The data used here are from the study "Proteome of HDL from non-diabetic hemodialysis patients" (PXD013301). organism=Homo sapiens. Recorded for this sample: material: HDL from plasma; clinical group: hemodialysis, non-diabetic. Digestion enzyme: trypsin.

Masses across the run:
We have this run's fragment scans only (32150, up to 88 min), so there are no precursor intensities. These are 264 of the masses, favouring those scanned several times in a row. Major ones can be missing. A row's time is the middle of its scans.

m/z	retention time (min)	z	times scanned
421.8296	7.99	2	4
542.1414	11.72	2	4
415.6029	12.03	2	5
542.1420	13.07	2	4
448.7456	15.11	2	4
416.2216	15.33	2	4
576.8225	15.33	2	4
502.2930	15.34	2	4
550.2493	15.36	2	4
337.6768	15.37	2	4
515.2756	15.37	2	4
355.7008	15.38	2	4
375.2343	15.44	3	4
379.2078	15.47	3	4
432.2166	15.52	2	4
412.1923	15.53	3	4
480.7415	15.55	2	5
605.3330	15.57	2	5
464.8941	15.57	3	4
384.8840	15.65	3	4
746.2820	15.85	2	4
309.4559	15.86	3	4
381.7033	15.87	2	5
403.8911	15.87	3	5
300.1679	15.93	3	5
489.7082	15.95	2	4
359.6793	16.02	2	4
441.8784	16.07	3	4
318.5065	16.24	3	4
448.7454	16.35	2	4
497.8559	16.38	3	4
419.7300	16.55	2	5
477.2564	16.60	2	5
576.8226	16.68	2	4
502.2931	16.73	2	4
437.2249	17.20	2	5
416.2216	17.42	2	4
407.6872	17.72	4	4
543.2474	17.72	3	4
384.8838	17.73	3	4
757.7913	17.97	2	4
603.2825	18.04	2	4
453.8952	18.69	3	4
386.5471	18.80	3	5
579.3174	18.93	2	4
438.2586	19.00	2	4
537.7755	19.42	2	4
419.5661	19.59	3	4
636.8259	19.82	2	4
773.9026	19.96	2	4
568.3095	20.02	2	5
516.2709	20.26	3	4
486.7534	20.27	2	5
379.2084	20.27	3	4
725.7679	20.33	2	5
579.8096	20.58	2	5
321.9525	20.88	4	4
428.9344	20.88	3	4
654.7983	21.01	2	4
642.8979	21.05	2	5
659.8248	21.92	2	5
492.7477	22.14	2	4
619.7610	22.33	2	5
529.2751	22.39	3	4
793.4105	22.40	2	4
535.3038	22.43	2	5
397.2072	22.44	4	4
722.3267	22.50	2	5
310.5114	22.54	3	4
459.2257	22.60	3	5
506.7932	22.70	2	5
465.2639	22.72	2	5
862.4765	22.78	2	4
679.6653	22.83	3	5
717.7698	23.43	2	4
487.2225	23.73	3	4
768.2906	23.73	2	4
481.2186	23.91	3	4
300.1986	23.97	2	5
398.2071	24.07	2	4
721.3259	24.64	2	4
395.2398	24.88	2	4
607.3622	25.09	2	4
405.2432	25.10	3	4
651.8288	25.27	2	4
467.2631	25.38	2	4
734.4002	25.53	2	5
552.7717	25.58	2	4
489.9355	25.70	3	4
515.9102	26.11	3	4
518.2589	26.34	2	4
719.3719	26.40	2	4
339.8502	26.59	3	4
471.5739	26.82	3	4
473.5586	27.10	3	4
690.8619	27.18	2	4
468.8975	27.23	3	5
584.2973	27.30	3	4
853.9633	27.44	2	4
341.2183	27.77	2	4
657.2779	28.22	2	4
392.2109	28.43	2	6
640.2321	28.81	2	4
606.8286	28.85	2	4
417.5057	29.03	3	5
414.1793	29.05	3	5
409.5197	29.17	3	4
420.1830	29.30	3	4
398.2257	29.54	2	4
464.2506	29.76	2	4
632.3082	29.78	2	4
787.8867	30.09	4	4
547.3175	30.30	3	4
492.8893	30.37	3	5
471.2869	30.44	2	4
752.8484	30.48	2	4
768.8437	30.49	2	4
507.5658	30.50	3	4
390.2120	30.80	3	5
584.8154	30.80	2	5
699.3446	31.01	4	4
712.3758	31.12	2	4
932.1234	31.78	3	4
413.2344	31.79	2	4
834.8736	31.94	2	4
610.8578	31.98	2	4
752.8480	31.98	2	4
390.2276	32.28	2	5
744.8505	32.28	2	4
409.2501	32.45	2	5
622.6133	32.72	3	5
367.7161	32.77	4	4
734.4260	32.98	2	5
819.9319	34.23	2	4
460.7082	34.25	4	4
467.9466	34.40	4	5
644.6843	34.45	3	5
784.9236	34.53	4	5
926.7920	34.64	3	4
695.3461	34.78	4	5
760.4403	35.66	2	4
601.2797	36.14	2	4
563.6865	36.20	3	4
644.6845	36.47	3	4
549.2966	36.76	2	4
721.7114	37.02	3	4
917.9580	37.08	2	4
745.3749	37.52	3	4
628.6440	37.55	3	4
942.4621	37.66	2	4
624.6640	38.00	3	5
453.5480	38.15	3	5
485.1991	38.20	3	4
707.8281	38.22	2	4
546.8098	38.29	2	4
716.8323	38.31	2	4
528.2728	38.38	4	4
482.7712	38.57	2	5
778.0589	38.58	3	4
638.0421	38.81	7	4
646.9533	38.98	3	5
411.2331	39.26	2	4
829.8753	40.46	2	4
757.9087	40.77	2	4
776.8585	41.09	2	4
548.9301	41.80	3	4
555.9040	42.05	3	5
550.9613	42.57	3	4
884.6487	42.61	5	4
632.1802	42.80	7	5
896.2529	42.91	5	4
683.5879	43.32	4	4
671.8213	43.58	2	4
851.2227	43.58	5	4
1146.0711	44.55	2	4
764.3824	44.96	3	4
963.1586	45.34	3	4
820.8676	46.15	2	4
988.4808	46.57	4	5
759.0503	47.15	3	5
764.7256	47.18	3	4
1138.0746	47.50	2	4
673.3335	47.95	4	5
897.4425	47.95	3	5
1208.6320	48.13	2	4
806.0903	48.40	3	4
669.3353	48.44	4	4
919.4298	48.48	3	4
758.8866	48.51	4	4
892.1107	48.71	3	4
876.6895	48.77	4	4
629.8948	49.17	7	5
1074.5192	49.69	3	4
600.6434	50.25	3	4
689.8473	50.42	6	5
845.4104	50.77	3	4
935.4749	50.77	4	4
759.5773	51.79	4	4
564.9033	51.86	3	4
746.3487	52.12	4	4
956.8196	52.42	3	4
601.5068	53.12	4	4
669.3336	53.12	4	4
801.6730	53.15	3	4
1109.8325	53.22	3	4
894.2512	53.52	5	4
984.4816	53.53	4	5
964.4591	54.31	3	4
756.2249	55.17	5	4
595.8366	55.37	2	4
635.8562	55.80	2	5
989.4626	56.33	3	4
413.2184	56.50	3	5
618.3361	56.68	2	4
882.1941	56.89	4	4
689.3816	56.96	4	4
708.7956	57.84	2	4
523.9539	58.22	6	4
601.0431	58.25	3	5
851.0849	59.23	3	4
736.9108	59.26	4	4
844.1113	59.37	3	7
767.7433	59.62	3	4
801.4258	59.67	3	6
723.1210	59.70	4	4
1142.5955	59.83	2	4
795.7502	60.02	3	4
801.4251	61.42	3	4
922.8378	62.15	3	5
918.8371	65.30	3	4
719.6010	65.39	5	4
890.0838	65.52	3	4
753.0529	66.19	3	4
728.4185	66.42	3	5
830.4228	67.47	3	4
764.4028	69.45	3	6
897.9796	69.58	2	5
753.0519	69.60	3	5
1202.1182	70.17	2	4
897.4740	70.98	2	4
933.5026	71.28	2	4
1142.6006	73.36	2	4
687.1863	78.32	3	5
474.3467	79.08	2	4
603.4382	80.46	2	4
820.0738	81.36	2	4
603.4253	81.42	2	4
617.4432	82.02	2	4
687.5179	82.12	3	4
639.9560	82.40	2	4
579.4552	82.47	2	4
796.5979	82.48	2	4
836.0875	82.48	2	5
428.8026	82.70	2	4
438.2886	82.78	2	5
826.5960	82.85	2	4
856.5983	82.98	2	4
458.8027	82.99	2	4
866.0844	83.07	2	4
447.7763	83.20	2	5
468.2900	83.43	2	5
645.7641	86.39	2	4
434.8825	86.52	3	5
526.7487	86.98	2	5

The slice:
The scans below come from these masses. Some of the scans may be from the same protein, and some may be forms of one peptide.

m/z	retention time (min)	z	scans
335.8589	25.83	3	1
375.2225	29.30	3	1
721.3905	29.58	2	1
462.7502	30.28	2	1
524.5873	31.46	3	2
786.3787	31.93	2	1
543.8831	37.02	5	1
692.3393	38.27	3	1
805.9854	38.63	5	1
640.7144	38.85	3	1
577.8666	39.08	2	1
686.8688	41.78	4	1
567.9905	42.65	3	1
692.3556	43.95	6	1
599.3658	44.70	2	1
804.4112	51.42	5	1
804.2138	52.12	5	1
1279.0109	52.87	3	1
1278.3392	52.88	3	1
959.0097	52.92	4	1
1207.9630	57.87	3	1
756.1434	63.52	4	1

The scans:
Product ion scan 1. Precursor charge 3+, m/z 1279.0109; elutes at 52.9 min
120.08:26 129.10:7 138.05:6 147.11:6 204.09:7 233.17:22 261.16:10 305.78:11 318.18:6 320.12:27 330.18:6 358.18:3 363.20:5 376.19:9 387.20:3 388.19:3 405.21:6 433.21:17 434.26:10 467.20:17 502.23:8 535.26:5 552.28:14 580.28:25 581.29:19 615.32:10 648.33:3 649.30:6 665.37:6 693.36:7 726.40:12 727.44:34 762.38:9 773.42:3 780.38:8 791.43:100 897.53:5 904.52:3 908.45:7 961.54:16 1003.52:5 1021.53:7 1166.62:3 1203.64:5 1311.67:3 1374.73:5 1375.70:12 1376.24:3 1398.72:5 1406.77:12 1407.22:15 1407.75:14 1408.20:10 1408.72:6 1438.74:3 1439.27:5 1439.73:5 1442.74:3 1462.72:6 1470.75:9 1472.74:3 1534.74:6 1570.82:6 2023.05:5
Likeliest peptide: FIDGFISLGAPWGGSIKPMLVLASGDNQGIPIM[Oxidation]SSIK with an M+2 precursor
Match confidence: probable
Protein: Phosphatidylcholine-sterol acyltransferase (LCAT, P04180)
Fragment annotation:
120.08 26 imm(F)
129.10 7 y1-H2O
138.05 6 unknown
147.11 6 y1
204.09 7 unknown
233.17 22 a2
261.16 10 b2
305.78 11 unknown
318.18 6 GFI internal
320.12 27 DGF internal
330.18 6 unknown
358.18 3 b3-H2O
363.20 5 unknown
376.19 9 b3
387.20 3 unknown
388.19 3 unknown
405.21 6 a4
433.21 17 b4
434.26 10 y4
467.20 17 unknown
502.23 8 unknown
535.26 5 unknown
552.28 14 a5
580.28 25 b5
581.29 19 y5
615.32 10 unknown
648.33 3 unknown
649.30 6 unknown
665.37 6 a6
693.36 7 b6
726.40 12 unknown
727.44 34 y7-CH4SO
762.38 9 b7-H2O
773.42 3 y7-H2O
780.38 8 b7
791.43 100 y7
897.53 5 unknown
904.52 3 y8
908.45 7 unknown
961.54 16 y9
1003.52 5 b10-H2O
1021.53 7 b10
1166.62 3 unknown
1203.64 5 y11
1311.67 3 unknown
1374.73 5 unknown
1375.70 12 y13
1376.24 3 unknown
1398.72 5 y14-CH4SO
1406.77 12 unknown
1407.22 15 unknown
1407.75 14 unknown
1408.20 10 unknown
1408.72 6 unknown
1438.74 3 unknown
1439.27 5 unknown
1439.73 5 unknown
1442.74 3 unknown
1462.72 6 y14
1470.75 9 y29 2+
1472.74 3 unknown
1534.74 6 unknown
1570.82 6 y31 2+
2023.05 5 unknown

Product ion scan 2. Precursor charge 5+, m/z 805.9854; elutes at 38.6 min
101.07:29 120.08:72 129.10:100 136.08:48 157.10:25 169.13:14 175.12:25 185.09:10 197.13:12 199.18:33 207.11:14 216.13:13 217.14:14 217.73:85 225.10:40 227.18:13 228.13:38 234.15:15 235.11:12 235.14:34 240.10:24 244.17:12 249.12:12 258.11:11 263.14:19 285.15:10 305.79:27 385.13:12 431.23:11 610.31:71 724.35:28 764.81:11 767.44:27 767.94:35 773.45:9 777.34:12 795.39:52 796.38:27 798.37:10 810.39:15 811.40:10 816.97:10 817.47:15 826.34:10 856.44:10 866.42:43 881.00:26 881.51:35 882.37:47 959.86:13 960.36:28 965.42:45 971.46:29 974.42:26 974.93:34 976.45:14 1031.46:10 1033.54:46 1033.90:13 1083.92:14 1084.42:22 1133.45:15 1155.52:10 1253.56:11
Likeliest peptide: SFTIKPVGFKDSLIVQVTFDC[Carbamidomethyl]DC[Carbamidomethyl]AC[Carbamidomethyl]QAQAEPNSHR
Match confidence: probable
Protein: Integrin beta-3 (ITGB3, P05106)
Fragment annotation:
101.07 29 imm(Q)
120.08 72 imm(F)
129.10 100 unknown
136.08 48 unknown
157.10 25 unknown
169.13 14 unknown
175.12 25 y1
185.09 10 unknown
197.13 12 unknown
199.18 33 unknown
207.11 14 a2
216.13 13 unknown
217.14 14 unknown
217.73 85 unknown
225.10 40 unknown
227.18 13 unknown
228.13 38 unknown
234.15 15 unknown
235.11 12 b2
235.14 34 unknown
240.10 24 unknown
244.17 12 unknown
249.12 12 unknown
258.11 11 unknown
263.14 19 unknown
285.15 10 unknown
305.79 27 unknown
385.13 12 unknown
431.23 11 b4-H2O
610.31 71 y5
724.35 28 unknown
764.81 11 y13 2+
767.44 27 b14 2+
767.94 35 b14 2+ 13C
773.45 9 b7
777.34 12 unknown
795.39 52 unknown
796.38 27 unknown
798.37 10 unknown
810.39 15 y7
811.40 10 unknown
816.97 10 b15 2+
817.47 15 b15 2+ 13C
826.34 10 unknown
856.44 10 unknown
866.42 43 unknown
881.00 26 b16 2+
881.51 35 b16 2+ 13C
882.37 47 unknown
959.86 13 y16 2+
960.36 28 y16 2+ 13C
965.42 45 unknown
971.46 29 unknown
974.42 26 y25 3+
974.93 34 unknown
976.45 14 unknown
1031.46 10 unknown
1033.54 46 unknown
1033.90 13 unknown
1083.92 14 y18 2+
1084.42 22 y18 2+ 13C
1133.45 15 y19 2+
1155.52 10 unknown
1253.56 11 unknown

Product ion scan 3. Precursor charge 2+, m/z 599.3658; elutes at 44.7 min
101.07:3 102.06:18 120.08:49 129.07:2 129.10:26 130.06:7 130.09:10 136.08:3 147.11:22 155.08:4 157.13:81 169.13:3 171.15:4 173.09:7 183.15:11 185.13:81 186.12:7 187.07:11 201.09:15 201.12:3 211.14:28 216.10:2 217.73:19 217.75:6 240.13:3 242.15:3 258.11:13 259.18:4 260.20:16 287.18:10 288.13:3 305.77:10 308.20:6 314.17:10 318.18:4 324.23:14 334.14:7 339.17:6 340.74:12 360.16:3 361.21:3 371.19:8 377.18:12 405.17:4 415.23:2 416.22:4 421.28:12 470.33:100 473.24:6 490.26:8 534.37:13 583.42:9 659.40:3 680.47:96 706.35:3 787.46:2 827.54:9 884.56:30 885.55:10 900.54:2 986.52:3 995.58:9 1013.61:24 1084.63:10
Likeliest peptide: LAEGFPLPLLK
Match confidence: confident
Protein: Lipopolysaccharide-binding protein (LBP, P18428)
Fragment annotation:
101.07 3 unknown
102.06 18 imm(E)
120.08 49 imm(F)
129.07 2 unknown
129.10 26 y1-H2O
130.06 7 unknown
130.09 10 y1-NH3
136.08 3 unknown
147.11 22 y1
155.08 4 unknown
157.13 81 a2
169.13 3 unknown
171.15 4 unknown
173.09 7 AE-CO internal
183.15 11 PL-CO internal
185.13 81 b2
186.12 7 unknown
187.07 11 EG internal
201.09 15 AE internal
201.12 3 unknown
211.14 28 PL internal
216.10 2 unknown
217.73 19 unknown
217.75 6 unknown
240.13 3 unknown
242.15 3 unknown
258.11 13 AEG internal
259.18 4 unknown
260.20 16 y2
287.18 10 unknown
288.13 3 unknown
305.77 10 unknown
308.20 6 PLP internal
314.17 10 b3
318.18 4 unknown
324.23 14 LPL internal
334.14 7 EGF internal
339.17 6 unknown
340.74 12 y6 2+
360.16 3 unknown
361.21 3 unknown
371.19 8 b4
377.18 12 unknown
405.17 4 AEGF internal
415.23 2 GFPL internal
416.22 4 unknown
421.28 12 PLPL internal
470.33 100 y4
473.24 6 unknown
490.26 8 unknown
534.37 13 PLPLL internal
583.42 9 y5
659.40 3 unknown
680.47 96 y6
706.35 3 unknown
787.46 2 unknown
827.54 9 y7
884.56 30 y8
885.55 10 unknown
900.54 2 unknown
986.52 3 unknown
995.58 9 y9-H2O
1013.61 24 y9
1084.63 10 y10

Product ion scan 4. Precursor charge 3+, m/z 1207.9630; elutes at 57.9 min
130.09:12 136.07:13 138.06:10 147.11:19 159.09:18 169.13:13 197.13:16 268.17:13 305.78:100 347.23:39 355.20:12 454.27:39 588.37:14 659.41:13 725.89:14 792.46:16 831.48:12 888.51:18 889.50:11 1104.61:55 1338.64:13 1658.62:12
Likeliest peptide: VTGPVPGALGAALWEAGSPVAFYASFSEGTAALQTVK with an M+1 precursor
Match confidence: probable
Protein: Multimerin-2 (MMRN2, Q9H8L6)
Fragment annotation:
130.09 12 y1-NH3
136.07 13 imm(Y)
138.06 10 unknown
147.11 19 y1
159.09 18 imm(W)
169.13 13 PV-CO internal
197.13 16 PV internal
268.17 13 PVA internal
305.78 100 unknown
347.23 39 y3
355.20 12 b4
454.27 39 b5
588.37 14 y5
659.41 13 y6
725.89 14 unknown
792.46 16 b9
831.48 12 y8
888.51 18 y9
889.50 11 unknown
1104.61 55 unknown
1338.64 13 unknown
1658.62 12 unknown

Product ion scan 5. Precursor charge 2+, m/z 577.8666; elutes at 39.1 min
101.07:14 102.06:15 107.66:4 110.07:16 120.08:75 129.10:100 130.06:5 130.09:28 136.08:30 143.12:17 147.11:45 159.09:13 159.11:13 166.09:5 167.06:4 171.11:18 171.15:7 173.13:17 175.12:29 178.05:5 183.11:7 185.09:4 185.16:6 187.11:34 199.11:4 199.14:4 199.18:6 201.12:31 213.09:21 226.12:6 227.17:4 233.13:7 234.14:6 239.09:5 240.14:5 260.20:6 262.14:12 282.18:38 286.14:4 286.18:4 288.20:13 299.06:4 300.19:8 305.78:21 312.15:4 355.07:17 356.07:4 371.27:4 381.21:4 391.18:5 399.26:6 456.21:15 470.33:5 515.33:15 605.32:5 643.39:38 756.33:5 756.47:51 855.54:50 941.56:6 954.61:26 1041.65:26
Likeliest peptide: ISVVIQNILR
Match confidence: confident
Protein: Adhesion G-protein coupled receptor G6 (ADGRG6, Q86SQ4)
Fragment annotation:
101.07 14 imm(Q)
102.06 15 unknown
107.66 4 unknown
110.07 16 unknown
120.08 75 unknown
129.10 100 unknown
130.06 5 unknown
130.09 28 unknown
136.08 30 unknown
143.12 17 unknown
147.11 45 unknown
159.09 13 unknown
159.11 13 unknown
166.09 5 unknown
167.06 4 unknown
171.11 18 unknown
171.15 7 unknown
173.13 17 a2
175.12 29 y1
178.05 5 unknown
183.11 7 b2-H2O
185.09 4 unknown
185.16 6 unknown
187.11 34 unknown
199.11 4 unknown
199.14 4 unknown
199.18 6 unknown
201.12 31 b2
213.09 21 unknown
226.12 6 unknown
227.17 4 unknown
233.13 7 unknown
234.14 6 unknown
239.09 5 unknown
240.14 5 unknown
260.20 6 unknown
262.14 12 unknown
282.18 38 b3-H2O
286.14 4 unknown
286.18 4 SVV internal
288.20 13 y2
299.06 4 unknown
300.19 8 b3
305.78 21 unknown
312.15 4 unknown
355.07 17 unknown
356.07 4 unknown
371.27 4 a4
381.21 4 unknown
391.18 5 unknown
399.26 6 b4
456.21 15 unknown
470.33 5 unknown
515.33 15 y4
605.32 5 unknown
643.39 38 y5
756.33 5 unknown
756.47 51 y6
855.54 50 y7
941.56 6 unknown
954.61 26 y8
1041.65 26 y9

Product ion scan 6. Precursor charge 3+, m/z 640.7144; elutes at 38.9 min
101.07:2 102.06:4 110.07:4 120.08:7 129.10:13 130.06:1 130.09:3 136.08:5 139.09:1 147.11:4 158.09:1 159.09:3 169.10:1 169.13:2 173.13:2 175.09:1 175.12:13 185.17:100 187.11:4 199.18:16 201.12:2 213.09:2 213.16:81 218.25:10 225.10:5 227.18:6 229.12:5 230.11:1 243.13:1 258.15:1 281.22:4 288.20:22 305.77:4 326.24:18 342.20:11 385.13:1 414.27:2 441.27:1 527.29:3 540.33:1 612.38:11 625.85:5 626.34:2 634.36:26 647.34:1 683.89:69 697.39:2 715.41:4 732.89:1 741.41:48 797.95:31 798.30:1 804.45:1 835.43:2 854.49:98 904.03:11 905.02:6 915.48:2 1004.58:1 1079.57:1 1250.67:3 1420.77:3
Likeliest peptide: IVLLDVPVRAEAQVELR
Match confidence: confident
Protein: Integrin alpha-IIb (ITGA2B, P08514)
Fragment annotation:
101.07 2 imm(Q)
102.06 4 imm(E)
110.07 4 unknown
120.08 7 unknown
129.10 13 unknown
130.06 1 unknown
130.09 3 unknown
136.08 5 unknown
139.09 1 unknown
147.11 4 unknown
158.09 1 y1-NH3
159.09 3 unknown
169.10 1 unknown
169.13 2 unknown
173.13 2 unknown
175.09 1 unknown
175.12 13 y1
185.17 100 a2
187.11 4 unknown
199.18 16 LL-CO internal
201.12 2 LD-CO internal
213.09 2 unknown
213.16 81 b2
218.25 10 unknown
225.10 5 unknown
227.18 6 LL internal
229.12 5 LD internal
230.11 1 unknown
243.13 1 EL internal
258.15 1 unknown
281.22 4 unknown
288.20 22 y2
305.77 4 unknown
326.24 18 b3
342.20 11 LLD internal
385.13 1 unknown
414.27 2 unknown
441.27 1 VLLD internal
527.29 3 y9-H2O 2+
540.33 1 unknown
612.38 11 unknown
625.85 5 y11-NH3 2+
626.34 2 unknown
634.36 26 y11 2+
647.34 1 unknown
683.89 69 y12 2+
697.39 2 y6-H2O
715.41 4 y6
732.89 1 y13-NH3 2+
741.41 48 y13 2+
797.95 31 y14 2+
798.30 1 unknown
804.45 1 unknown
835.43 2 unknown
854.49 98 y15 2+
904.03 11 y16 2+
905.02 6 unknown
915.48 2 y8
1004.58 1 unknown
1079.57 1 unknown
1250.67 3 unknown
1420.77 3 unknown

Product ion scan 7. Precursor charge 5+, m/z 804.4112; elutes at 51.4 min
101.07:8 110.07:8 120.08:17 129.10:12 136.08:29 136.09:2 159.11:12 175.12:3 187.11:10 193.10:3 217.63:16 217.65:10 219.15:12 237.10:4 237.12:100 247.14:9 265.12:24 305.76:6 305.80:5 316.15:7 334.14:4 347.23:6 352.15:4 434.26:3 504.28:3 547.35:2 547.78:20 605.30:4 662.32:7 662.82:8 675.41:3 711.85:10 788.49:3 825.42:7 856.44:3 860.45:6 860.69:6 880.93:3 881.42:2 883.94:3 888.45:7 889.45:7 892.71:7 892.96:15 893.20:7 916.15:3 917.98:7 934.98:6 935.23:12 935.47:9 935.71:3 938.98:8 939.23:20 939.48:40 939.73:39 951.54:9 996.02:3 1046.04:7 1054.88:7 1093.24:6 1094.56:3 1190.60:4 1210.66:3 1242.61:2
Likeliest peptide: TYSVEYLDSSKLAGYLHTLVQNLVNN[Deamidated]GYVRDETVR
Match confidence: probable
Protein: Phosphatidylcholine-sterol acyltransferase (LCAT, P04180)
Fragment annotation:
101.07 8 imm(Q)
110.07 8 imm(H)
120.08 17 unknown
129.10 12 unknown
136.08 29 imm(Y)
136.09 2 unknown
159.11 12 SV-CO internal
175.12 3 y1
187.11 10 SV internal
193.10 3 unknown
217.63 16 unknown
217.65 10 unknown
219.15 12 unknown
237.10 4 unknown
237.12 100 a2
247.14 9 unknown
265.12 24 b2
305.76 6 unknown
305.80 5 unknown
316.15 7 SVE internal
334.14 4 b3-H2O
347.23 6 unknown
352.15 4 b3
434.26 3 unknown
504.28 3 y4
547.35 2 unknown
547.78 20 y9 2+
605.30 4 y10 2+
662.32 7 y11 2+
662.82 8 y11 2+ 13C
675.41 3 unknown
711.85 10 y12 2+
788.49 3 unknown
825.42 7 y14 2+
856.44 3 unknown
860.45 6 unknown
860.69 6 unknown
880.93 3 y15-NH3 2+
881.42 2 unknown
883.94 3 unknown
888.45 7 unknown
889.45 7 y15 2+
892.71 7 unknown
892.96 15 unknown
893.20 7 unknown
916.15 3 unknown
917.98 7 unknown
934.98 6 unknown
935.23 12 unknown
935.47 9 unknown
935.71 3 unknown
938.98 8 y16 2+
939.23 20 unknown
939.48 40 unknown
939.73 39 unknown
951.54 9 unknown
996.02 3 unknown
1046.04 7 y18 2+
1054.88 7 y28 3+
1093.24 6 unknown
1094.56 3 y9
1190.60 4 unknown
1210.66 3 unknown
1242.61 2 unknown

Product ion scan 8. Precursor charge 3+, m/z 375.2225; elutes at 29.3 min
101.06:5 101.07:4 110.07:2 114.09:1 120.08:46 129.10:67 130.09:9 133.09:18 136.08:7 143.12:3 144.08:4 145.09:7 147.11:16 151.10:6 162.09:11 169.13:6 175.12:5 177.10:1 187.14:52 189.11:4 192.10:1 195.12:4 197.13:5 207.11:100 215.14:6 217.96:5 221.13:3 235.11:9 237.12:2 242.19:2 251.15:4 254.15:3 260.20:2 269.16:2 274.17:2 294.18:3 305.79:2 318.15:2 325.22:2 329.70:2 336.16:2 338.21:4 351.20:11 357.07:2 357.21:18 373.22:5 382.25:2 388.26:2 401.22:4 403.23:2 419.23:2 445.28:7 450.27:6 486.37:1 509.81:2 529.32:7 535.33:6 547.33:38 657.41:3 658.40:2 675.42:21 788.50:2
Likeliest peptide: SFTIKPVGFK
Match confidence: confident
Protein: Integrin beta-3 (ITGB3, P05106)
Fragment annotation:
101.06 5 unknown
101.07 4 unknown
110.07 2 unknown
114.09 1 unknown
120.08 46 imm(F)
129.10 67 y1-H2O
130.09 9 y1-NH3
133.09 18 unknown
136.08 7 unknown
143.12 3 unknown
144.08 4 unknown
145.09 7 unknown
147.11 16 y1
151.10 6 unknown
162.09 11 unknown
169.13 6 PV-CO internal
175.12 5 unknown
177.10 1 unknown
187.14 52 TI-CO internal
189.11 4 unknown
192.10 1 unknown
195.12 4 unknown
197.13 5 PV internal
207.11 100 a2
215.14 6 TI internal
217.96 5 unknown
221.13 3 unknown
235.11 9 b2
237.12 2 unknown
242.19 2 IK internal
251.15 4 unknown
254.15 3 PVG internal
260.20 2 unknown
269.16 2 unknown
274.17 2 y5 2+
294.18 3 y2
305.79 2 unknown
318.15 2 b3-H2O
325.22 2 KPV internal
329.70 2 y6-NH3 2+
336.16 2 b3
338.21 4 y6 2+
351.20 11 y3
357.07 2 unknown
357.21 18 unknown
373.22 5 unknown
382.25 2 KPVG internal
388.26 2 unknown
401.22 4 PVGF internal
403.23 2 unknown
419.23 2 unknown
445.28 7 y8 2+
450.27 6 y4
486.37 1 unknown
509.81 2 y9-H2O 2+
529.32 7 unknown
535.33 6 unknown
547.33 38 y5
657.41 3 unknown
658.40 2 unknown
675.42 21 y6
788.50 2 y7

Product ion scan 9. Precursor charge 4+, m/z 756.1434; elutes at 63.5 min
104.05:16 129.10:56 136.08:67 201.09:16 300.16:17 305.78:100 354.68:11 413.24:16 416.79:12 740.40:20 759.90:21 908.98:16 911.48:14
Likeliest peptide: EAVLIQAGEYMGQLLEQASLHFFVTAR
Match confidence: probable
Protein: Coagulation factor XIII A chain (F13A1, P00488)
Fragment annotation:
104.05 16 imm(M)
129.10 56 unknown
136.08 67 imm(Y)
201.09 16 b2
300.16 17 b3
305.78 100 unknown
354.68 11 unknown
413.24 16 b4
416.79 12 unknown
740.40 20 y6
759.90 21 y13 2+
908.98 16 y16 2+
911.48 14 b9

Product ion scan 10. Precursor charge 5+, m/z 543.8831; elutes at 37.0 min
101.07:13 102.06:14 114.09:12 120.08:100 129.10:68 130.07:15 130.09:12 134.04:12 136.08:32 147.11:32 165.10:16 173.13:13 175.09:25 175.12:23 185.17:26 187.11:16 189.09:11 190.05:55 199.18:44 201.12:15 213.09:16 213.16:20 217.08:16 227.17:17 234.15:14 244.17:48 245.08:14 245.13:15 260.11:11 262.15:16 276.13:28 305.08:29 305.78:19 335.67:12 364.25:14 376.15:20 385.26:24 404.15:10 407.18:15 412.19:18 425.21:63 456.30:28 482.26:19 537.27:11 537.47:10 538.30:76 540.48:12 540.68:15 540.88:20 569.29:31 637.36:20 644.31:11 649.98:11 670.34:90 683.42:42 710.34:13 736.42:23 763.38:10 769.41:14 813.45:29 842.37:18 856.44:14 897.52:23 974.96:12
Likeliest peptide: VC[Carbamidomethyl]KEFSHLGKEDFTSLSLVLYSR
Match confidence: probable
Protein: Vitamin D-binding protein (GC, P02774)
Fragment annotation:
101.07 13 unknown
102.06 14 imm(E)
114.09 12 unknown
120.08 100 imm(F)
129.10 68 unknown
130.07 15 unknown
130.09 12 unknown
134.04 12 unknown
136.08 32 imm(Y)
147.11 32 unknown
165.10 16 unknown
173.13 13 unknown
175.09 25 unknown
175.12 23 y1
185.17 26 unknown
187.11 16 unknown
189.09 11 unknown
190.05 55 unknown
199.18 44 unknown
201.12 15 unknown
213.09 16 unknown
213.16 20 unknown
217.08 16 unknown
227.17 17 unknown
234.15 14 unknown
244.17 48 unknown
245.08 14 unknown
245.13 15 unknown
260.11 11 b2
262.15 16 y2
276.13 28 unknown
305.08 29 unknown
305.78 19 unknown
335.67 12 unknown
364.25 14 unknown
376.15 20 unknown
385.26 24 unknown
404.15 10 unknown
407.18 15 unknown
412.19 18 unknown
425.21 63 y3
456.30 28 unknown
482.26 19 unknown
537.27 11 unknown
537.47 10 unknown
538.30 76 y4
540.48 12 precursor-NH3 5+
540.68 15 precursor-NH3 5+ 13C
540.88 20 precursor-NH3 5+ 13C2
569.29 31 unknown
637.36 20 y5
644.31 11 unknown
649.98 11 unknown
670.34 90 unknown
683.42 42 unknown
710.34 13 unknown
736.42 23 unknown
763.38 10 unknown
769.41 14 unknown
813.45 29 unknown
842.37 18 unknown
856.44 14 unknown
897.52 23 unknown
974.96 12 b17-NH3 2+

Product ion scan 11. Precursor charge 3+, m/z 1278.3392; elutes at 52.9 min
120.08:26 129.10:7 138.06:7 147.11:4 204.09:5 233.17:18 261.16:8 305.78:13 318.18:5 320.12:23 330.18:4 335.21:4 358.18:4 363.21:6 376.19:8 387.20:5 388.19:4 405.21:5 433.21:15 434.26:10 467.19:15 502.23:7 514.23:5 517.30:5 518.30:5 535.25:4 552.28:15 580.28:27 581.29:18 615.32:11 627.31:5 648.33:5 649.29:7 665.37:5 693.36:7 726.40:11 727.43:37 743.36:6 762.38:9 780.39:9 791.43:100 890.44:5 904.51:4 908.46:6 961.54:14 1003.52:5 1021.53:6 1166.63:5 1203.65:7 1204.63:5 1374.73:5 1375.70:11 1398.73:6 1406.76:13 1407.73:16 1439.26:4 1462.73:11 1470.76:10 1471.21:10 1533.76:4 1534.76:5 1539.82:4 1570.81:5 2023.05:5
Likeliest peptide: FIDGFISLGAPWGGSIKPMLVLASGDNQGIPIM[Oxidation]SSIK
Match confidence: confident
Protein: Phosphatidylcholine-sterol acyltransferase (LCAT, P04180)
Fragment annotation:
120.08 26 imm(F)
129.10 7 y1-H2O
138.06 7 unknown
147.11 4 y1
204.09 5 unknown
233.17 18 a2
261.16 8 b2
305.78 13 unknown
318.18 5 GFI internal
320.12 23 DGF internal
330.18 4 unknown
335.21 4 unknown
358.18 4 b3-H2O
363.21 6 unknown
376.19 8 b3
387.20 5 unknown
388.19 4 unknown
405.21 5 a4
433.21 15 b4
434.26 10 y4
467.19 15 unknown
502.23 7 unknown
514.23 5 unknown
517.30 5 y5-CH4SO
518.30 5 unknown
535.25 4 unknown
552.28 15 a5
580.28 27 b5
581.29 18 y5
615.32 11 unknown
627.31 5 unknown
648.33 5 unknown
649.29 7 unknown
665.37 5 a6
693.36 7 b6
726.40 11 unknown
727.43 37 y7-CH4SO
743.36 6 unknown
762.38 9 b7-H2O
780.39 9 b7
791.43 100 y7
890.44 5 unknown
904.51 4 y8
908.46 6 unknown
961.54 14 y9
1003.52 5 b10-H2O
1021.53 6 b10
1166.63 5 unknown
1203.65 7 y11
1204.63 5 unknown
1374.73 5 unknown
1375.70 11 y13
1398.73 6 y14-CH4SO
1406.76 13 y27 2+
1407.73 16 unknown
1439.26 4 unknown
1462.73 11 y14
1470.76 10 y29 2+
1471.21 10 unknown
1533.76 4 y15
1534.76 5 y15 13C
1539.82 4 unknown
1570.81 5 y31 2+
2023.05 5 unknown

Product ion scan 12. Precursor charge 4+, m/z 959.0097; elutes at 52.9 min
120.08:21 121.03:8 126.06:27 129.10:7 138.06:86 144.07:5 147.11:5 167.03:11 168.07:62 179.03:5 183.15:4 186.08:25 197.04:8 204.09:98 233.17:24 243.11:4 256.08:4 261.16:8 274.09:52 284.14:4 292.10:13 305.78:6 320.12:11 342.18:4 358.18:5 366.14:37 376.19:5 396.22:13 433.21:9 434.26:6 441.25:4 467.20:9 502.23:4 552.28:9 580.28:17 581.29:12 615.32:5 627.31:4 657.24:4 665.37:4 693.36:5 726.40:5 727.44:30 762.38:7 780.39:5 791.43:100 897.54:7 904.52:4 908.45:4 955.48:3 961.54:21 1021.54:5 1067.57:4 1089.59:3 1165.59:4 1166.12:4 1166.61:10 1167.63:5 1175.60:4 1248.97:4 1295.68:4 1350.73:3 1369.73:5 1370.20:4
The same neutral mass as scan 11, at another charge and at about the same time. Recurring here: scan 11's b6, b7, b10, y1, y4, y7, y8 and y9.
Likeliest peptide: FIDGFISLGAPWGGSIKPMLVLASGDNQGIPIM[Oxidation]SSIK
Match confidence: probable
Protein: Phosphatidylcholine-sterol acyltransferase (LCAT, P04180)
Fragment annotation:
120.08 21 imm(F)
121.03 8 unknown
126.06 27 unknown
129.10 7 y1-H2O
138.06 86 unknown
144.07 5 unknown
147.11 5 y1
167.03 11 unknown
168.07 62 unknown
179.03 5 unknown
183.15 4 unknown
186.08 25 unknown
197.04 8 unknown
204.09 98 unknown
233.17 24 a2
243.11 4 unknown
256.08 4 unknown
261.16 8 b2
274.09 52 unknown
284.14 4 unknown
292.10 13 unknown
305.78 6 unknown
320.12 11 DGF internal
342.18 4 PML internal
358.18 5 b3-H2O
366.14 37 unknown
376.19 5 b3
396.22 13 y7 2+
433.21 9 b4
434.26 6 y4
441.25 4 PMLV internal
467.20 9 unknown
502.23 4 unknown
552.28 9 a5
580.28 17 b5
581.29 12 unknown
615.32 5 unknown
627.31 4 unknown
657.24 4 unknown
665.37 4 a6
693.36 5 b6
726.40 5 unknown
727.44 30 y7-CH4SO
762.38 7 b7-H2O
780.39 5 b7
791.43 100 y7
897.54 7 y9-CH4SO
904.52 4 y8
908.45 4 unknown
955.48 3 unknown
961.54 21 y9
1021.54 5 b10
1067.57 4 unknown
1089.59 3 unknown
1165.59 4 unknown
1166.12 4 unknown
1166.61 10 unknown
1167.63 5 unknown
1175.60 4 unknown
1248.97 4 unknown
1295.68 4 unknown
1350.73 3 unknown
1369.73 5 unknown
1370.20 4 unknown

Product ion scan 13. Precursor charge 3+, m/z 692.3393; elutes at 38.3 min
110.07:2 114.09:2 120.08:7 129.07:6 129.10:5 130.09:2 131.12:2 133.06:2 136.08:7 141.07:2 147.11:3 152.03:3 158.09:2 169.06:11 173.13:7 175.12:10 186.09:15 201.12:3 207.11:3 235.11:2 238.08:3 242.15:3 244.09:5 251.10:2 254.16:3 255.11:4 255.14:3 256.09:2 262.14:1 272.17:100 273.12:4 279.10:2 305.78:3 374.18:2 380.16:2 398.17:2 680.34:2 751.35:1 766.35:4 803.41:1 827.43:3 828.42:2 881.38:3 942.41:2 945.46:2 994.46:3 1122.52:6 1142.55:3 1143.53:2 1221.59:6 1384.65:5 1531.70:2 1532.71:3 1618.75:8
Likeliest peptide: GQSFYVQIDFSRPYDPR
Match confidence: probable
Protein: Coagulation factor XIII A chain (F13A1, P00488)
Fragment annotation:
110.07 2 unknown
114.09 2 unknown
120.08 7 imm(F)
129.07 6 unknown
129.10 5 unknown
130.09 2 unknown
131.12 2 unknown
133.06 2 unknown
136.08 7 imm(Y)
141.07 2 unknown
147.11 3 unknown
152.03 3 unknown
158.09 2 a2
169.06 11 b2-NH3
173.13 7 unknown
175.12 10 y1
186.09 15 b2
201.12 3 unknown
207.11 3 SF-CO internal
235.11 2 SF internal
238.08 3 unknown
242.15 3 QI internal
244.09 5 unknown
251.10 2 YD-CO internal
254.16 3 y2-H2O
255.11 4 b3-H2O
255.14 3 y2-NH3
256.09 2 b3-NH3
262.14 1 unknown
272.17 100 y2
273.12 4 b3
279.10 2 YD internal
305.78 3 unknown
374.18 2 unknown
380.16 2 SFY-H2O internal
398.17 2 SFY internal
680.34 2 unknown
751.35 1 unknown
766.35 4 unknown
803.41 1 y6
827.43 3 unknown
828.42 2 y13 2+
881.38 3 unknown
942.41 2 unknown
945.46 2 y15 2+
994.46 3 unknown
1122.52 6 unknown
1142.55 3 unknown
1143.53 2 unknown
1221.59 6 unknown
1384.65 5 unknown
1531.70 2 unknown
1532.71 3 unknown
1618.75 8 unknown

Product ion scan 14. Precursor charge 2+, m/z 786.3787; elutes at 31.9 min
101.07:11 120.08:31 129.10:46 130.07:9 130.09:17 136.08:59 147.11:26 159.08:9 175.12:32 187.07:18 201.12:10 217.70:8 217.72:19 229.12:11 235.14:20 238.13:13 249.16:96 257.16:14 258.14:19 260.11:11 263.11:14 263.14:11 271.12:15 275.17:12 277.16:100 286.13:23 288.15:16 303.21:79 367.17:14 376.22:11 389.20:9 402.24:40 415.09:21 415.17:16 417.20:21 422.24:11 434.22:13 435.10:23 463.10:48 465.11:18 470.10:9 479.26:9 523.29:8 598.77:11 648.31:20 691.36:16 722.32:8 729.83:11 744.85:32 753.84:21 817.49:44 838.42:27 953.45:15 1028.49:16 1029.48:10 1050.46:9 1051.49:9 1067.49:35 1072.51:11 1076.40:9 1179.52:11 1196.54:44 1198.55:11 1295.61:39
Likeliest peptide: IYVENDFSWDKR
Match confidence: confident
Protein: Integrin alpha-IIb (ITGA2B, P08514)
Fragment annotation:
101.07 11 unknown
120.08 31 imm(F)
129.10 46 unknown
130.07 9 unknown
130.09 17 unknown
136.08 59 imm(Y)
147.11 26 unknown
159.08 9 unknown
175.12 32 y1
187.07 18 unknown
201.12 10 VE-CO internal
217.70 8 unknown
217.72 19 unknown
229.12 11 VE internal
235.14 20 YV-CO internal
238.13 13 unknown
249.16 96 a2
257.16 14 unknown
258.14 19 unknown
260.11 11 unknown
263.11 14 unknown
263.14 11 YV internal
271.12 15 unknown
275.17 12 unknown
277.16 100 b2
286.13 23 unknown
288.15 16 unknown
303.21 79 y2
367.17 14 unknown
376.22 11 b3
389.20 9 unknown
402.24 40 unknown
415.09 21 unknown
415.17 16 unknown
417.20 21 unknown
422.24 11 unknown
434.22 13 unknown
435.10 23 unknown
463.10 48 unknown
465.11 18 unknown
470.10 9 unknown
479.26 9 unknown
523.29 8 unknown
598.77 11 y9 2+
648.31 20 y10 2+
691.36 16 y5
722.32 8 unknown
729.83 11 unknown
744.85 32 unknown
753.84 21 unknown
817.49 44 unknown
838.42 27 y6
953.45 15 y7
1028.49 16 unknown
1029.48 10 unknown
1050.46 9 y8-NH3
1051.49 9 unknown
1067.49 35 y8
1072.51 11 unknown
1076.40 9 unknown
1179.52 11 y9-NH3
1196.54 44 y9
1198.55 11 unknown
1295.61 39 y10

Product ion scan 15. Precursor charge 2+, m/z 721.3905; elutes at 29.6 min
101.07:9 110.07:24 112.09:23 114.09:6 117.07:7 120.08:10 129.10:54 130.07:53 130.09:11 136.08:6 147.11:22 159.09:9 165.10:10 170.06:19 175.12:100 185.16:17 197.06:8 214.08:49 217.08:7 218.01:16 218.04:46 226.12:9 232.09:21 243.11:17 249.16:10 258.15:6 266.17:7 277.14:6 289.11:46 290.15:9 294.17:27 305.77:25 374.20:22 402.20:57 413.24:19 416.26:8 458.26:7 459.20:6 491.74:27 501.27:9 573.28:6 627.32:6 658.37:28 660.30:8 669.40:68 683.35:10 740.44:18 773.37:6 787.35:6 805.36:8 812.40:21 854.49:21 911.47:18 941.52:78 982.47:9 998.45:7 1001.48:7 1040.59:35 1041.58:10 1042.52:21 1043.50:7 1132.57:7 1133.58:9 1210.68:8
Likeliest peptide: [Carbamidomethyl]-SSGLVSNAPGVQIR
Match confidence: likely
Protein: Phosphatidylcholine-sterol acyltransferase (LCAT, P04180), if the peptide is right
Fragment annotation:
101.07 9 imm(Q)
110.07 24 unknown
112.09 23 imm(R-NH3)
114.09 6 unknown
117.07 7 a1
120.08 10 unknown
129.10 54 unknown
130.07 53 unknown
130.09 11 unknown
136.08 6 unknown
147.11 22 unknown
159.09 9 unknown
165.10 10 unknown
170.06 19 unknown
175.12 100 y1
185.16 17 unknown
197.06 8 unknown
214.08 49 b2-H2O
217.08 7 unknown
218.01 16 unknown
218.04 46 unknown
226.12 9 APG internal
232.09 21 b2
243.11 17 unknown
249.16 10 unknown
258.15 6 SGL internal
266.17 7 unknown
277.14 6 unknown
289.11 46 b3
290.15 9 unknown
294.17 27 unknown
305.77 25 unknown
374.20 22 a4
402.20 57 b4
413.24 19 unknown
416.26 8 y3
458.26 7 unknown
459.20 6 unknown
491.74 27 unknown
501.27 9 b5
573.28 6 unknown
627.32 6 unknown
658.37 28 unknown
660.30 8 unknown
669.40 68 y6
683.35 10 unknown
740.44 18 y7
773.37 6 b8
787.35 6 unknown
805.36 8 unknown
812.40 21 unknown
854.49 21 y8
911.47 18 unknown
941.52 78 y9
982.47 9 unknown
998.45 7 unknown
1001.48 7 unknown
1040.59 35 y10
1041.58 10 unknown
1042.52 21 unknown
1043.50 7 unknown
1132.57 7 unknown
1133.58 9 unknown
1210.68 8 y12

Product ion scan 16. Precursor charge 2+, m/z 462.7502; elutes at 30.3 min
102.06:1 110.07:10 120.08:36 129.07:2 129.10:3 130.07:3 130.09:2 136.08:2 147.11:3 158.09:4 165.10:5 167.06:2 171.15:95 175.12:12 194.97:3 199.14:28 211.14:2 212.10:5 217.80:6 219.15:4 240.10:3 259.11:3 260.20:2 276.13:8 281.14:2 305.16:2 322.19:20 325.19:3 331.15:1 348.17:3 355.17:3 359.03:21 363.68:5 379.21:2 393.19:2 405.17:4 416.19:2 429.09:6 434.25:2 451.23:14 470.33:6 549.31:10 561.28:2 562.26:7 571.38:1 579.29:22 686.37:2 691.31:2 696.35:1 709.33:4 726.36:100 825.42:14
Likeliest peptide: VVFQEFR
Match confidence: confident
Protein: Myosin-9 (MYH9, P35579)
Fragment annotation:
102.06 1 imm(E)
110.07 10 unknown
120.08 36 imm(F)
129.07 2 unknown
129.10 3 unknown
130.07 3 unknown
130.09 2 unknown
136.08 2 unknown
147.11 3 unknown
158.09 4 y1-NH3
165.10 5 unknown
167.06 2 unknown
171.15 95 a2
175.12 12 y1
194.97 3 unknown
199.14 28 b2
211.14 2 unknown
212.10 5 unknown
217.80 6 unknown
219.15 4 unknown
240.10 3 unknown
259.11 3 unknown
260.20 2 unknown
276.13 8 FQ internal
281.14 2 y4-H2O 2+
305.16 2 y2-NH3
322.19 20 y2
325.19 3 unknown
331.15 1 unknown
348.17 3 unknown
355.17 3 y5-NH3 2+
359.03 21 unknown
363.68 5 y5 2+
379.21 2 unknown
393.19 2 unknown
405.17 4 FQE internal
416.19 2 unknown
429.09 6 unknown
434.25 2 unknown
451.23 14 y3
470.33 6 unknown
549.31 10 unknown
561.28 2 y4-H2O
562.26 7 y4-NH3
571.38 1 unknown
579.29 22 y4
686.37 2 unknown
691.31 2 unknown
696.35 1 unknown
709.33 4 y5-NH3
726.36 100 y5
825.42 14 y6

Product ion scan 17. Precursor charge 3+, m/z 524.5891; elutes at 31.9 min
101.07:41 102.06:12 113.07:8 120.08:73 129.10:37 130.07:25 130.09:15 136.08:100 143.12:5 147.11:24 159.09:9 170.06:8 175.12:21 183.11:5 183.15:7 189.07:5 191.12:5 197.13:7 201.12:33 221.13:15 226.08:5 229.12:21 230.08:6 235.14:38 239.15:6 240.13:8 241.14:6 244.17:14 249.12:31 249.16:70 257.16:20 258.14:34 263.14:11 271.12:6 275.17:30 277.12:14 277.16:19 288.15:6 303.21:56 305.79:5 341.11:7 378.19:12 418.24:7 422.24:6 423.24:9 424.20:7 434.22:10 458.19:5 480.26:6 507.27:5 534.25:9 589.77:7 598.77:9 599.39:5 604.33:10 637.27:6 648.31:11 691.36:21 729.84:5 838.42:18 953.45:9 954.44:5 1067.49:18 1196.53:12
Same neutral mass as scan 14, at another charge and at about the same time. Shared peaks include scan 14's y2, y5, y6, y7, y8, y9, y9 2+ and y10 2+.
Likeliest peptide: IYVENDFSWDKR
Match confidence: confident
Protein: Integrin alpha-IIb (ITGA2B, P08514)
Fragment annotation:
101.07 41 unknown
102.06 12 imm(E)
113.07 8 unknown
120.08 73 imm(F)
129.10 37 unknown
130.07 25 unknown
130.09 15 unknown
136.08 100 imm(Y)
143.12 5 unknown
147.11 24 unknown
159.09 9 imm(W)
170.06 8 unknown
175.12 21 y1
183.11 5 unknown
183.15 7 unknown
189.07 5 unknown
191.12 5 unknown
197.13 7 unknown
201.12 33 VE-CO internal
221.13 15 unknown
226.08 5 unknown
229.12 21 VE internal
230.08 6 ND internal
235.14 38 YV-CO internal
239.15 6 unknown
240.13 8 unknown
241.14 6 unknown
244.17 14 unknown
249.12 31 unknown
249.16 70 a2
257.16 20 unknown
258.14 34 unknown
263.14 11 YV internal
271.12 6 unknown
275.17 30 unknown
277.12 14 unknown
277.16 19 b2
288.15 6 unknown
303.21 56 y2
305.79 5 unknown
341.11 7 unknown
378.19 12 unknown
418.24 7 y3
422.24 6 unknown
423.24 9 unknown
424.20 7 unknown
434.22 10 unknown
458.19 5 VEND internal
480.26 6 unknown
507.27 5 unknown
534.25 9 y8 2+
589.77 7 y9-H2O 2+
598.77 9 y9 2+
599.39 5 unknown
604.33 10 y4
637.27 6 unknown
648.31 11 y10 2+
691.36 21 y5
729.84 5 y11 2+
838.42 18 y6
953.45 9 y7
954.44 5 unknown
1067.49 18 y8
1196.53 12 y9

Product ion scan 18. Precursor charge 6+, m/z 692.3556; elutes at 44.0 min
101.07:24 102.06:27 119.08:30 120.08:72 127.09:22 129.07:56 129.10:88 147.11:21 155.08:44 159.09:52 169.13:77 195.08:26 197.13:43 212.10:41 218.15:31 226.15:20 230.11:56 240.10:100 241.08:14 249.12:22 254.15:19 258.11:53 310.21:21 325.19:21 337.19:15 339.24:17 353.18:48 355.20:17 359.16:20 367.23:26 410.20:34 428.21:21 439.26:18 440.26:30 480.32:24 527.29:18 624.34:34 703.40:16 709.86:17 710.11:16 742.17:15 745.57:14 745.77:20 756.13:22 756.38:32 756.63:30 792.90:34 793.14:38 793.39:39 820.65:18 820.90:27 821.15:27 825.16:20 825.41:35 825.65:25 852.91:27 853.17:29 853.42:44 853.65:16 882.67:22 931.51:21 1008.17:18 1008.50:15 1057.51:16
Likeliest peptide: no peptide assigned

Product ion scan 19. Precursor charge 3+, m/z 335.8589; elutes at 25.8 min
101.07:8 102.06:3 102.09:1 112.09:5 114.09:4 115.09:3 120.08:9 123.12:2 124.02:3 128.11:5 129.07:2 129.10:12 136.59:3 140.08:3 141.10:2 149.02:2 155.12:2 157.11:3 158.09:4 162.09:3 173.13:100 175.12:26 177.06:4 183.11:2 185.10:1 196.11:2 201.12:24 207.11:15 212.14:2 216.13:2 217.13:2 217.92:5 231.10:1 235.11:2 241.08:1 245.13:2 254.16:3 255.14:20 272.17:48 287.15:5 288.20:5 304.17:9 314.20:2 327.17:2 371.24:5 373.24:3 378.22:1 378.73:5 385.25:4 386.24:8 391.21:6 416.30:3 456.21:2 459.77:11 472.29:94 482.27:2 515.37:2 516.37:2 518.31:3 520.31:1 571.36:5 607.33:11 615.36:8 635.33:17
Likeliest peptide: SFRPFVPR
Match confidence: confident
Protein: Lipopolysaccharide-binding protein (LBP, P18428)
Fragment annotation:
101.07 8 unknown
102.06 3 unknown
102.09 1 unknown
112.09 5 imm(R-NH3)
114.09 4 unknown
115.09 3 unknown
120.08 9 imm(F)
123.12 2 unknown
124.02 3 unknown
128.11 5 unknown
129.07 2 unknown
129.10 12 unknown
136.59 3 y2 2+
140.08 3 unknown
141.10 2 unknown
149.02 2 unknown
155.12 2 unknown
157.11 3 y1-H2O
158.09 4 y1-NH3
162.09 3 unknown
173.13 100 unknown
175.12 26 y1
177.06 4 unknown
183.11 2 unknown
185.10 1 unknown
196.11 2 b3 2+
201.12 24 unknown
207.11 15 a2
212.14 2 unknown
216.13 2 unknown
217.13 2 unknown
217.92 5 unknown
231.10 1 unknown
235.11 2 b2
241.08 1 unknown
245.13 2 unknown
254.16 3 y2-H2O
255.14 20 y2-NH3
272.17 48 y2
287.15 5 unknown
288.20 5 unknown
304.17 9 unknown
314.20 2 unknown
327.17 2 unknown
371.24 5 y3
373.24 3 unknown
378.22 1 unknown
378.73 5 unknown
385.25 4 unknown
386.24 8 y6 2+
391.21 6 b3
416.30 3 unknown
456.21 2 unknown
459.77 11 y7 2+
472.29 94 unknown
482.27 2 unknown
515.37 2 unknown
516.37 2 unknown
518.31 3 y4
520.31 1 unknown
571.36 5 unknown
607.33 11 a5
615.36 8 y5
635.33 17 b5

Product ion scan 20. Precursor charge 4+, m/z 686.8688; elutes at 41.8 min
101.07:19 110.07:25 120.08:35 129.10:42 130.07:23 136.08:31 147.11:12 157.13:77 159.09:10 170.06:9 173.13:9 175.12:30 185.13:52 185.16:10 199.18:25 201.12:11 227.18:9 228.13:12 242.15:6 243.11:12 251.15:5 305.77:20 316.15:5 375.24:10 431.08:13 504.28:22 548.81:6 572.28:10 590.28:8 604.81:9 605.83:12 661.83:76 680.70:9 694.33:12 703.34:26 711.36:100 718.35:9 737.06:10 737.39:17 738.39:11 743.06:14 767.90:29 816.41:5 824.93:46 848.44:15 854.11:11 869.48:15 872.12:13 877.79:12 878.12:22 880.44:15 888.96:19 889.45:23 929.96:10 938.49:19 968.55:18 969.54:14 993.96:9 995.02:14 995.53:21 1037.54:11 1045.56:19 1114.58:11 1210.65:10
Likeliest peptide: LAGYLHTLVQNLVNNGYVRDETVR
Match confidence: confident
Protein: Phosphatidylcholine-sterol acyltransferase (LCAT, P04180)
Fragment annotation:
101.07 19 imm(Q)
110.07 25 imm(H)
120.08 35 unknown
129.10 42 unknown
130.07 23 unknown
136.08 31 imm(Y)
147.11 12 unknown
157.13 77 a2
159.09 10 unknown
170.06 9 unknown
173.13 9 TV-CO internal
175.12 30 y1
185.13 52 b2
185.16 10 unknown
199.18 25 unknown
201.12 11 TV internal
227.18 9 unknown
228.13 12 VQ internal
242.15 6 b3
243.11 12 QN internal
251.15 5 LH internal
305.77 20 unknown
316.15 5 unknown
375.24 10 y3
431.08 13 unknown
504.28 22 y4
548.81 6 b10 2+
572.28 10 unknown
590.28 8 unknown
604.81 9 y10 2+
605.83 12 b11 2+
661.83 76 y11 2+
680.70 9 unknown
694.33 12 unknown
703.34 26 unknown
711.36 100 y12 2+
718.35 9 unknown
737.06 10 unknown
737.39 17 unknown
738.39 11 b7-H2O
743.06 14 y19 3+
767.90 29 y13 2+
816.41 5 y14-NH3 2+
824.93 46 y14 2+
848.44 15 unknown
854.11 11 y22 3+
869.48 15 b8
872.12 13 unknown
877.79 12 y23 3+
878.12 22 y23 3+ 13C
880.44 15 y15-NH3 2+
888.96 19 y15 2+
889.45 23 unknown
929.96 10 y16-NH3 2+
938.49 19 y16 2+
968.55 18 b9
969.54 14 unknown
993.96 9 unknown
995.02 14 y17 2+
995.53 21 unknown
1037.54 11 y8
1045.56 19 y18 2+
1114.58 11 unknown
1210.65 10 b11

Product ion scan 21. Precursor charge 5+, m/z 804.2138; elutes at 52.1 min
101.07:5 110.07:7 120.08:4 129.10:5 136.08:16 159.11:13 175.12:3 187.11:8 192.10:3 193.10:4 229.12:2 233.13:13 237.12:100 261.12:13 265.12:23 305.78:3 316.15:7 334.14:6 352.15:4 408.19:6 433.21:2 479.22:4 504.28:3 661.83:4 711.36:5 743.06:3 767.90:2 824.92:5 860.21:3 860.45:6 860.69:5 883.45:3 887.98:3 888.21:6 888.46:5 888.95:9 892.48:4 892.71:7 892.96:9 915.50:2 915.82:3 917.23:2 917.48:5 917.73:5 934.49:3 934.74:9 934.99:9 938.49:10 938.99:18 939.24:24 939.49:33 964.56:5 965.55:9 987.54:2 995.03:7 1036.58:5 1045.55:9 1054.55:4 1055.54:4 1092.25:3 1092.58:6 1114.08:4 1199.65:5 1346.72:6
Against scan 7, this peptide measures about 0.99 Da lighter. The peaks in common include scan 7's b2, b3, y1 and y4. Moved by the same mass, divided by the ion's charge: scan 7's y11 2+ to 661.83, y12 2+ to 711.36, y14 2+ to 824.92, y15 2+ to 888.95, y16 2+ to 938.49.
Likeliest peptide: TYSVEYLDSSKLAGYLHTLVQNLVNNGYVRDETVR
Match confidence: probable
Protein: Phosphatidylcholine-sterol acyltransferase (LCAT, P04180)
Fragment annotation:
101.07 5 imm(Q)
110.07 7 imm(H)
120.08 4 unknown
129.10 5 unknown
136.08 16 imm(Y)
159.11 13 SV-CO internal
175.12 3 y1
187.11 8 SV internal
192.10 3 unknown
193.10 4 unknown
229.12 2 VE internal
233.13 13 unknown
237.12 100 a2
261.12 13 unknown
265.12 23 b2
305.78 3 unknown
316.15 7 SVE internal
334.14 6 b3-H2O
352.15 4 b3
408.19 6 unknown
433.21 2 b4-H2O
479.22 4 YSVE internal
504.28 3 y4
661.83 4 y11 2+
711.36 5 y12 2+
743.06 3 y19 3+
767.90 2 y13 2+
824.92 5 y14 2+
860.21 3 unknown
860.45 6 unknown
860.69 5 unknown
883.45 3 unknown
887.98 3 unknown
888.21 6 unknown
888.46 5 unknown
888.95 9 y15 2+
892.48 4 unknown
892.71 7 unknown
892.96 9 unknown
915.50 2 unknown
915.82 3 unknown
917.23 2 unknown
917.48 5 unknown
917.73 5 unknown
934.49 3 unknown
934.74 9 unknown
934.99 9 unknown
938.49 10 y16 2+
938.99 18 y16 2+ 13C
939.24 24 unknown
939.49 33 y16 2+ 13C2
964.56 5 unknown
965.55 9 unknown
987.54 2 unknown
995.03 7 y17 2+
1036.58 5 unknown
1045.55 9 y18 2+
1054.55 4 y28 3+
1055.54 4 unknown
1092.25 3 y29 3+
1092.58 6 y29 3+ 13C
1114.08 4 y19 2+
1199.65 5 unknown
1346.72 6 unknown

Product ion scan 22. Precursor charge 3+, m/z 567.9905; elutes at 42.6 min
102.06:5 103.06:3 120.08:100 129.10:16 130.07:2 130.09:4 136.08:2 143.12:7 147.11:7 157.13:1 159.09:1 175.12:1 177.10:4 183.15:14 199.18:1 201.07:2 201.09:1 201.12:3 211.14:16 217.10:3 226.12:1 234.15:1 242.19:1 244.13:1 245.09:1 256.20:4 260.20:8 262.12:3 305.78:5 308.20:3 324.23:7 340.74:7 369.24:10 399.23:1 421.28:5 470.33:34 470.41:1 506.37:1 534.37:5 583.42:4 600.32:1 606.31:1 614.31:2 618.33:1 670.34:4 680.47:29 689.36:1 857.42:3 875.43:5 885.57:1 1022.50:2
Compared with scan 3, this peptide measures about 504.23 Da heavier. Shared peaks include scan 3's y1, y2, y4, y5, y6 and y6 2+. Moved by the same mass: that scan's b2 to 689.36 (b6 here), b4 to 875.43 (b8 here).
Likeliest peptide: FNDKLAEGFPLPLLK
Match confidence: confident
Protein: Lipopolysaccharide-binding protein (LBP, P18428)
Fragment annotation:
102.06 5 imm(E)
103.06 3 unknown
120.08 100 imm(F)
129.10 16 y1-H2O
130.07 2 unknown
130.09 4 y1-NH3
136.08 2 unknown
143.12 7 unknown
147.11 7 y1
157.13 1 unknown
159.09 1 unknown
175.12 1 unknown
177.10 4 unknown
183.15 14 PL-CO internal
199.18 1 unknown
201.07 2 unknown
201.09 1 AE internal
201.12 3 unknown
211.14 16 PL internal
217.10 3 unknown
226.12 1 unknown
234.15 1 unknown
242.19 1 y2-H2O
244.13 1 DK internal
245.09 1 b2-NH3
256.20 4 unknown
260.20 8 y2
262.12 3 b2
305.78 5 unknown
308.20 3 PLP internal
324.23 7 LPL internal
340.74 7 y6 2+
369.24 10 unknown
399.23 1 unknown
421.28 5 PLPL internal
470.33 34 y4
470.41 1 unknown
506.37 1 unknown
534.37 5 PLPLL internal
583.42 4 y5
600.32 1 b5-H2O
606.31 1 unknown
614.31 2 unknown
618.33 1 b5
670.34 4 unknown
680.47 29 y6
689.36 1 b6
857.42 3 b8-H2O
875.43 5 b8
885.57 1 unknown
1022.50 2 b9

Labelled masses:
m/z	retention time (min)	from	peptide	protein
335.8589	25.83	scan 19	SFRPFVPR	LBP
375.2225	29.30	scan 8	SFTIKPVGFK	ITGB3
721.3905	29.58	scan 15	[Carbamidomethyl]-SSGLVSNAPGVQIR (uncertain)	LCAT, if the peptide is right
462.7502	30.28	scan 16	VVFQEFR	MYH9
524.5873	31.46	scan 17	IYVENDFSWDKR	ITGA2B
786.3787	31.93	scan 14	IYVENDFSWDKR	ITGA2B
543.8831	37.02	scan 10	VC[Carbamidomethyl]KEFSHLGKEDFTSLSLVLYSR	GC
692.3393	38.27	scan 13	GQSFYVQIDFSRPYDPR	F13A1
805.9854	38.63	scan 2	SFTIKPVGFKDSLIVQVTFDC[Carbamidomethyl]DC[Carbamidomethyl]AC[Carbamidomethyl]QAQAEPNSHR	ITGB3
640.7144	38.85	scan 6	IVLLDVPVRAEAQVELR	ITGA2B
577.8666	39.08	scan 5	ISVVIQNILR	ADGRG6
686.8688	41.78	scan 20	LAGYLHTLVQNLVNNGYVRDETVR	LCAT
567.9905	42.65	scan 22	FNDKLAEGFPLPLLK	LBP
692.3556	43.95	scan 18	no label	-
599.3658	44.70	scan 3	LAEGFPLPLLK	LBP
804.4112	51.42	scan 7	TYSVEYLDSSKLAGYLHTLVQNLVNN[Deamidated]GYVRDETVR	LCAT
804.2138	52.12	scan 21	TYSVEYLDSSKLAGYLHTLVQNLVNNGYVRDETVR	LCAT
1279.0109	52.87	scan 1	FIDGFISLGAPWGGSIKPMLVLASGDNQGIPIM[Oxidation]SSIK with an M+2 precursor	LCAT
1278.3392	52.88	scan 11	FIDGFISLGAPWGGSIKPMLVLASGDNQGIPIM[Oxidation]SSIK	LCAT
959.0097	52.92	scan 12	FIDGFISLGAPWGGSIKPMLVLASGDNQGIPIM[Oxidation]SSIK	LCAT
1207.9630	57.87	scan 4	VTGPVPGALGAALWEAGSPVAFYASFSEGTAALQTVK with an M+1 precursor	MMRN2
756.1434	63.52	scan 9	EAVLIQAGEYMGQLLEQASLHFFVTAR	F13A1

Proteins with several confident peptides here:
- Scans 1, 7, 11, 12, 20 and 21: 3 peptides of Phosphatidylcholine-sterol acyltransferase (LCAT, P04180). These scans cover residues 130-164 and 226-262 of its 440 residues. Scan 15 may belong here too.
- Scans 2 and 8: 2 peptides of Integrin beta-3 (ITGB3, P05106). These scans cover residues 439-473 of its 788 residues.
- Scans 3, 19 and 22: 3 peptides of Lipopolysaccharide-binding protein (LBP, P18428). These scans cover residues 320-327 and 440-454 of its 481 residues.
- Scans 6, 14 and 17: 2 peptides of Integrin alpha-IIb (ITGA2B, P08514). These scans cover residues 185-196 and 766-782 of its 1039 residues.
- Scans 9 and 13: 2 peptides of Coagulation factor XIII A chain (F13A1, P00488). These scans cover residues 80-96 and 586-612 of its 732 residues.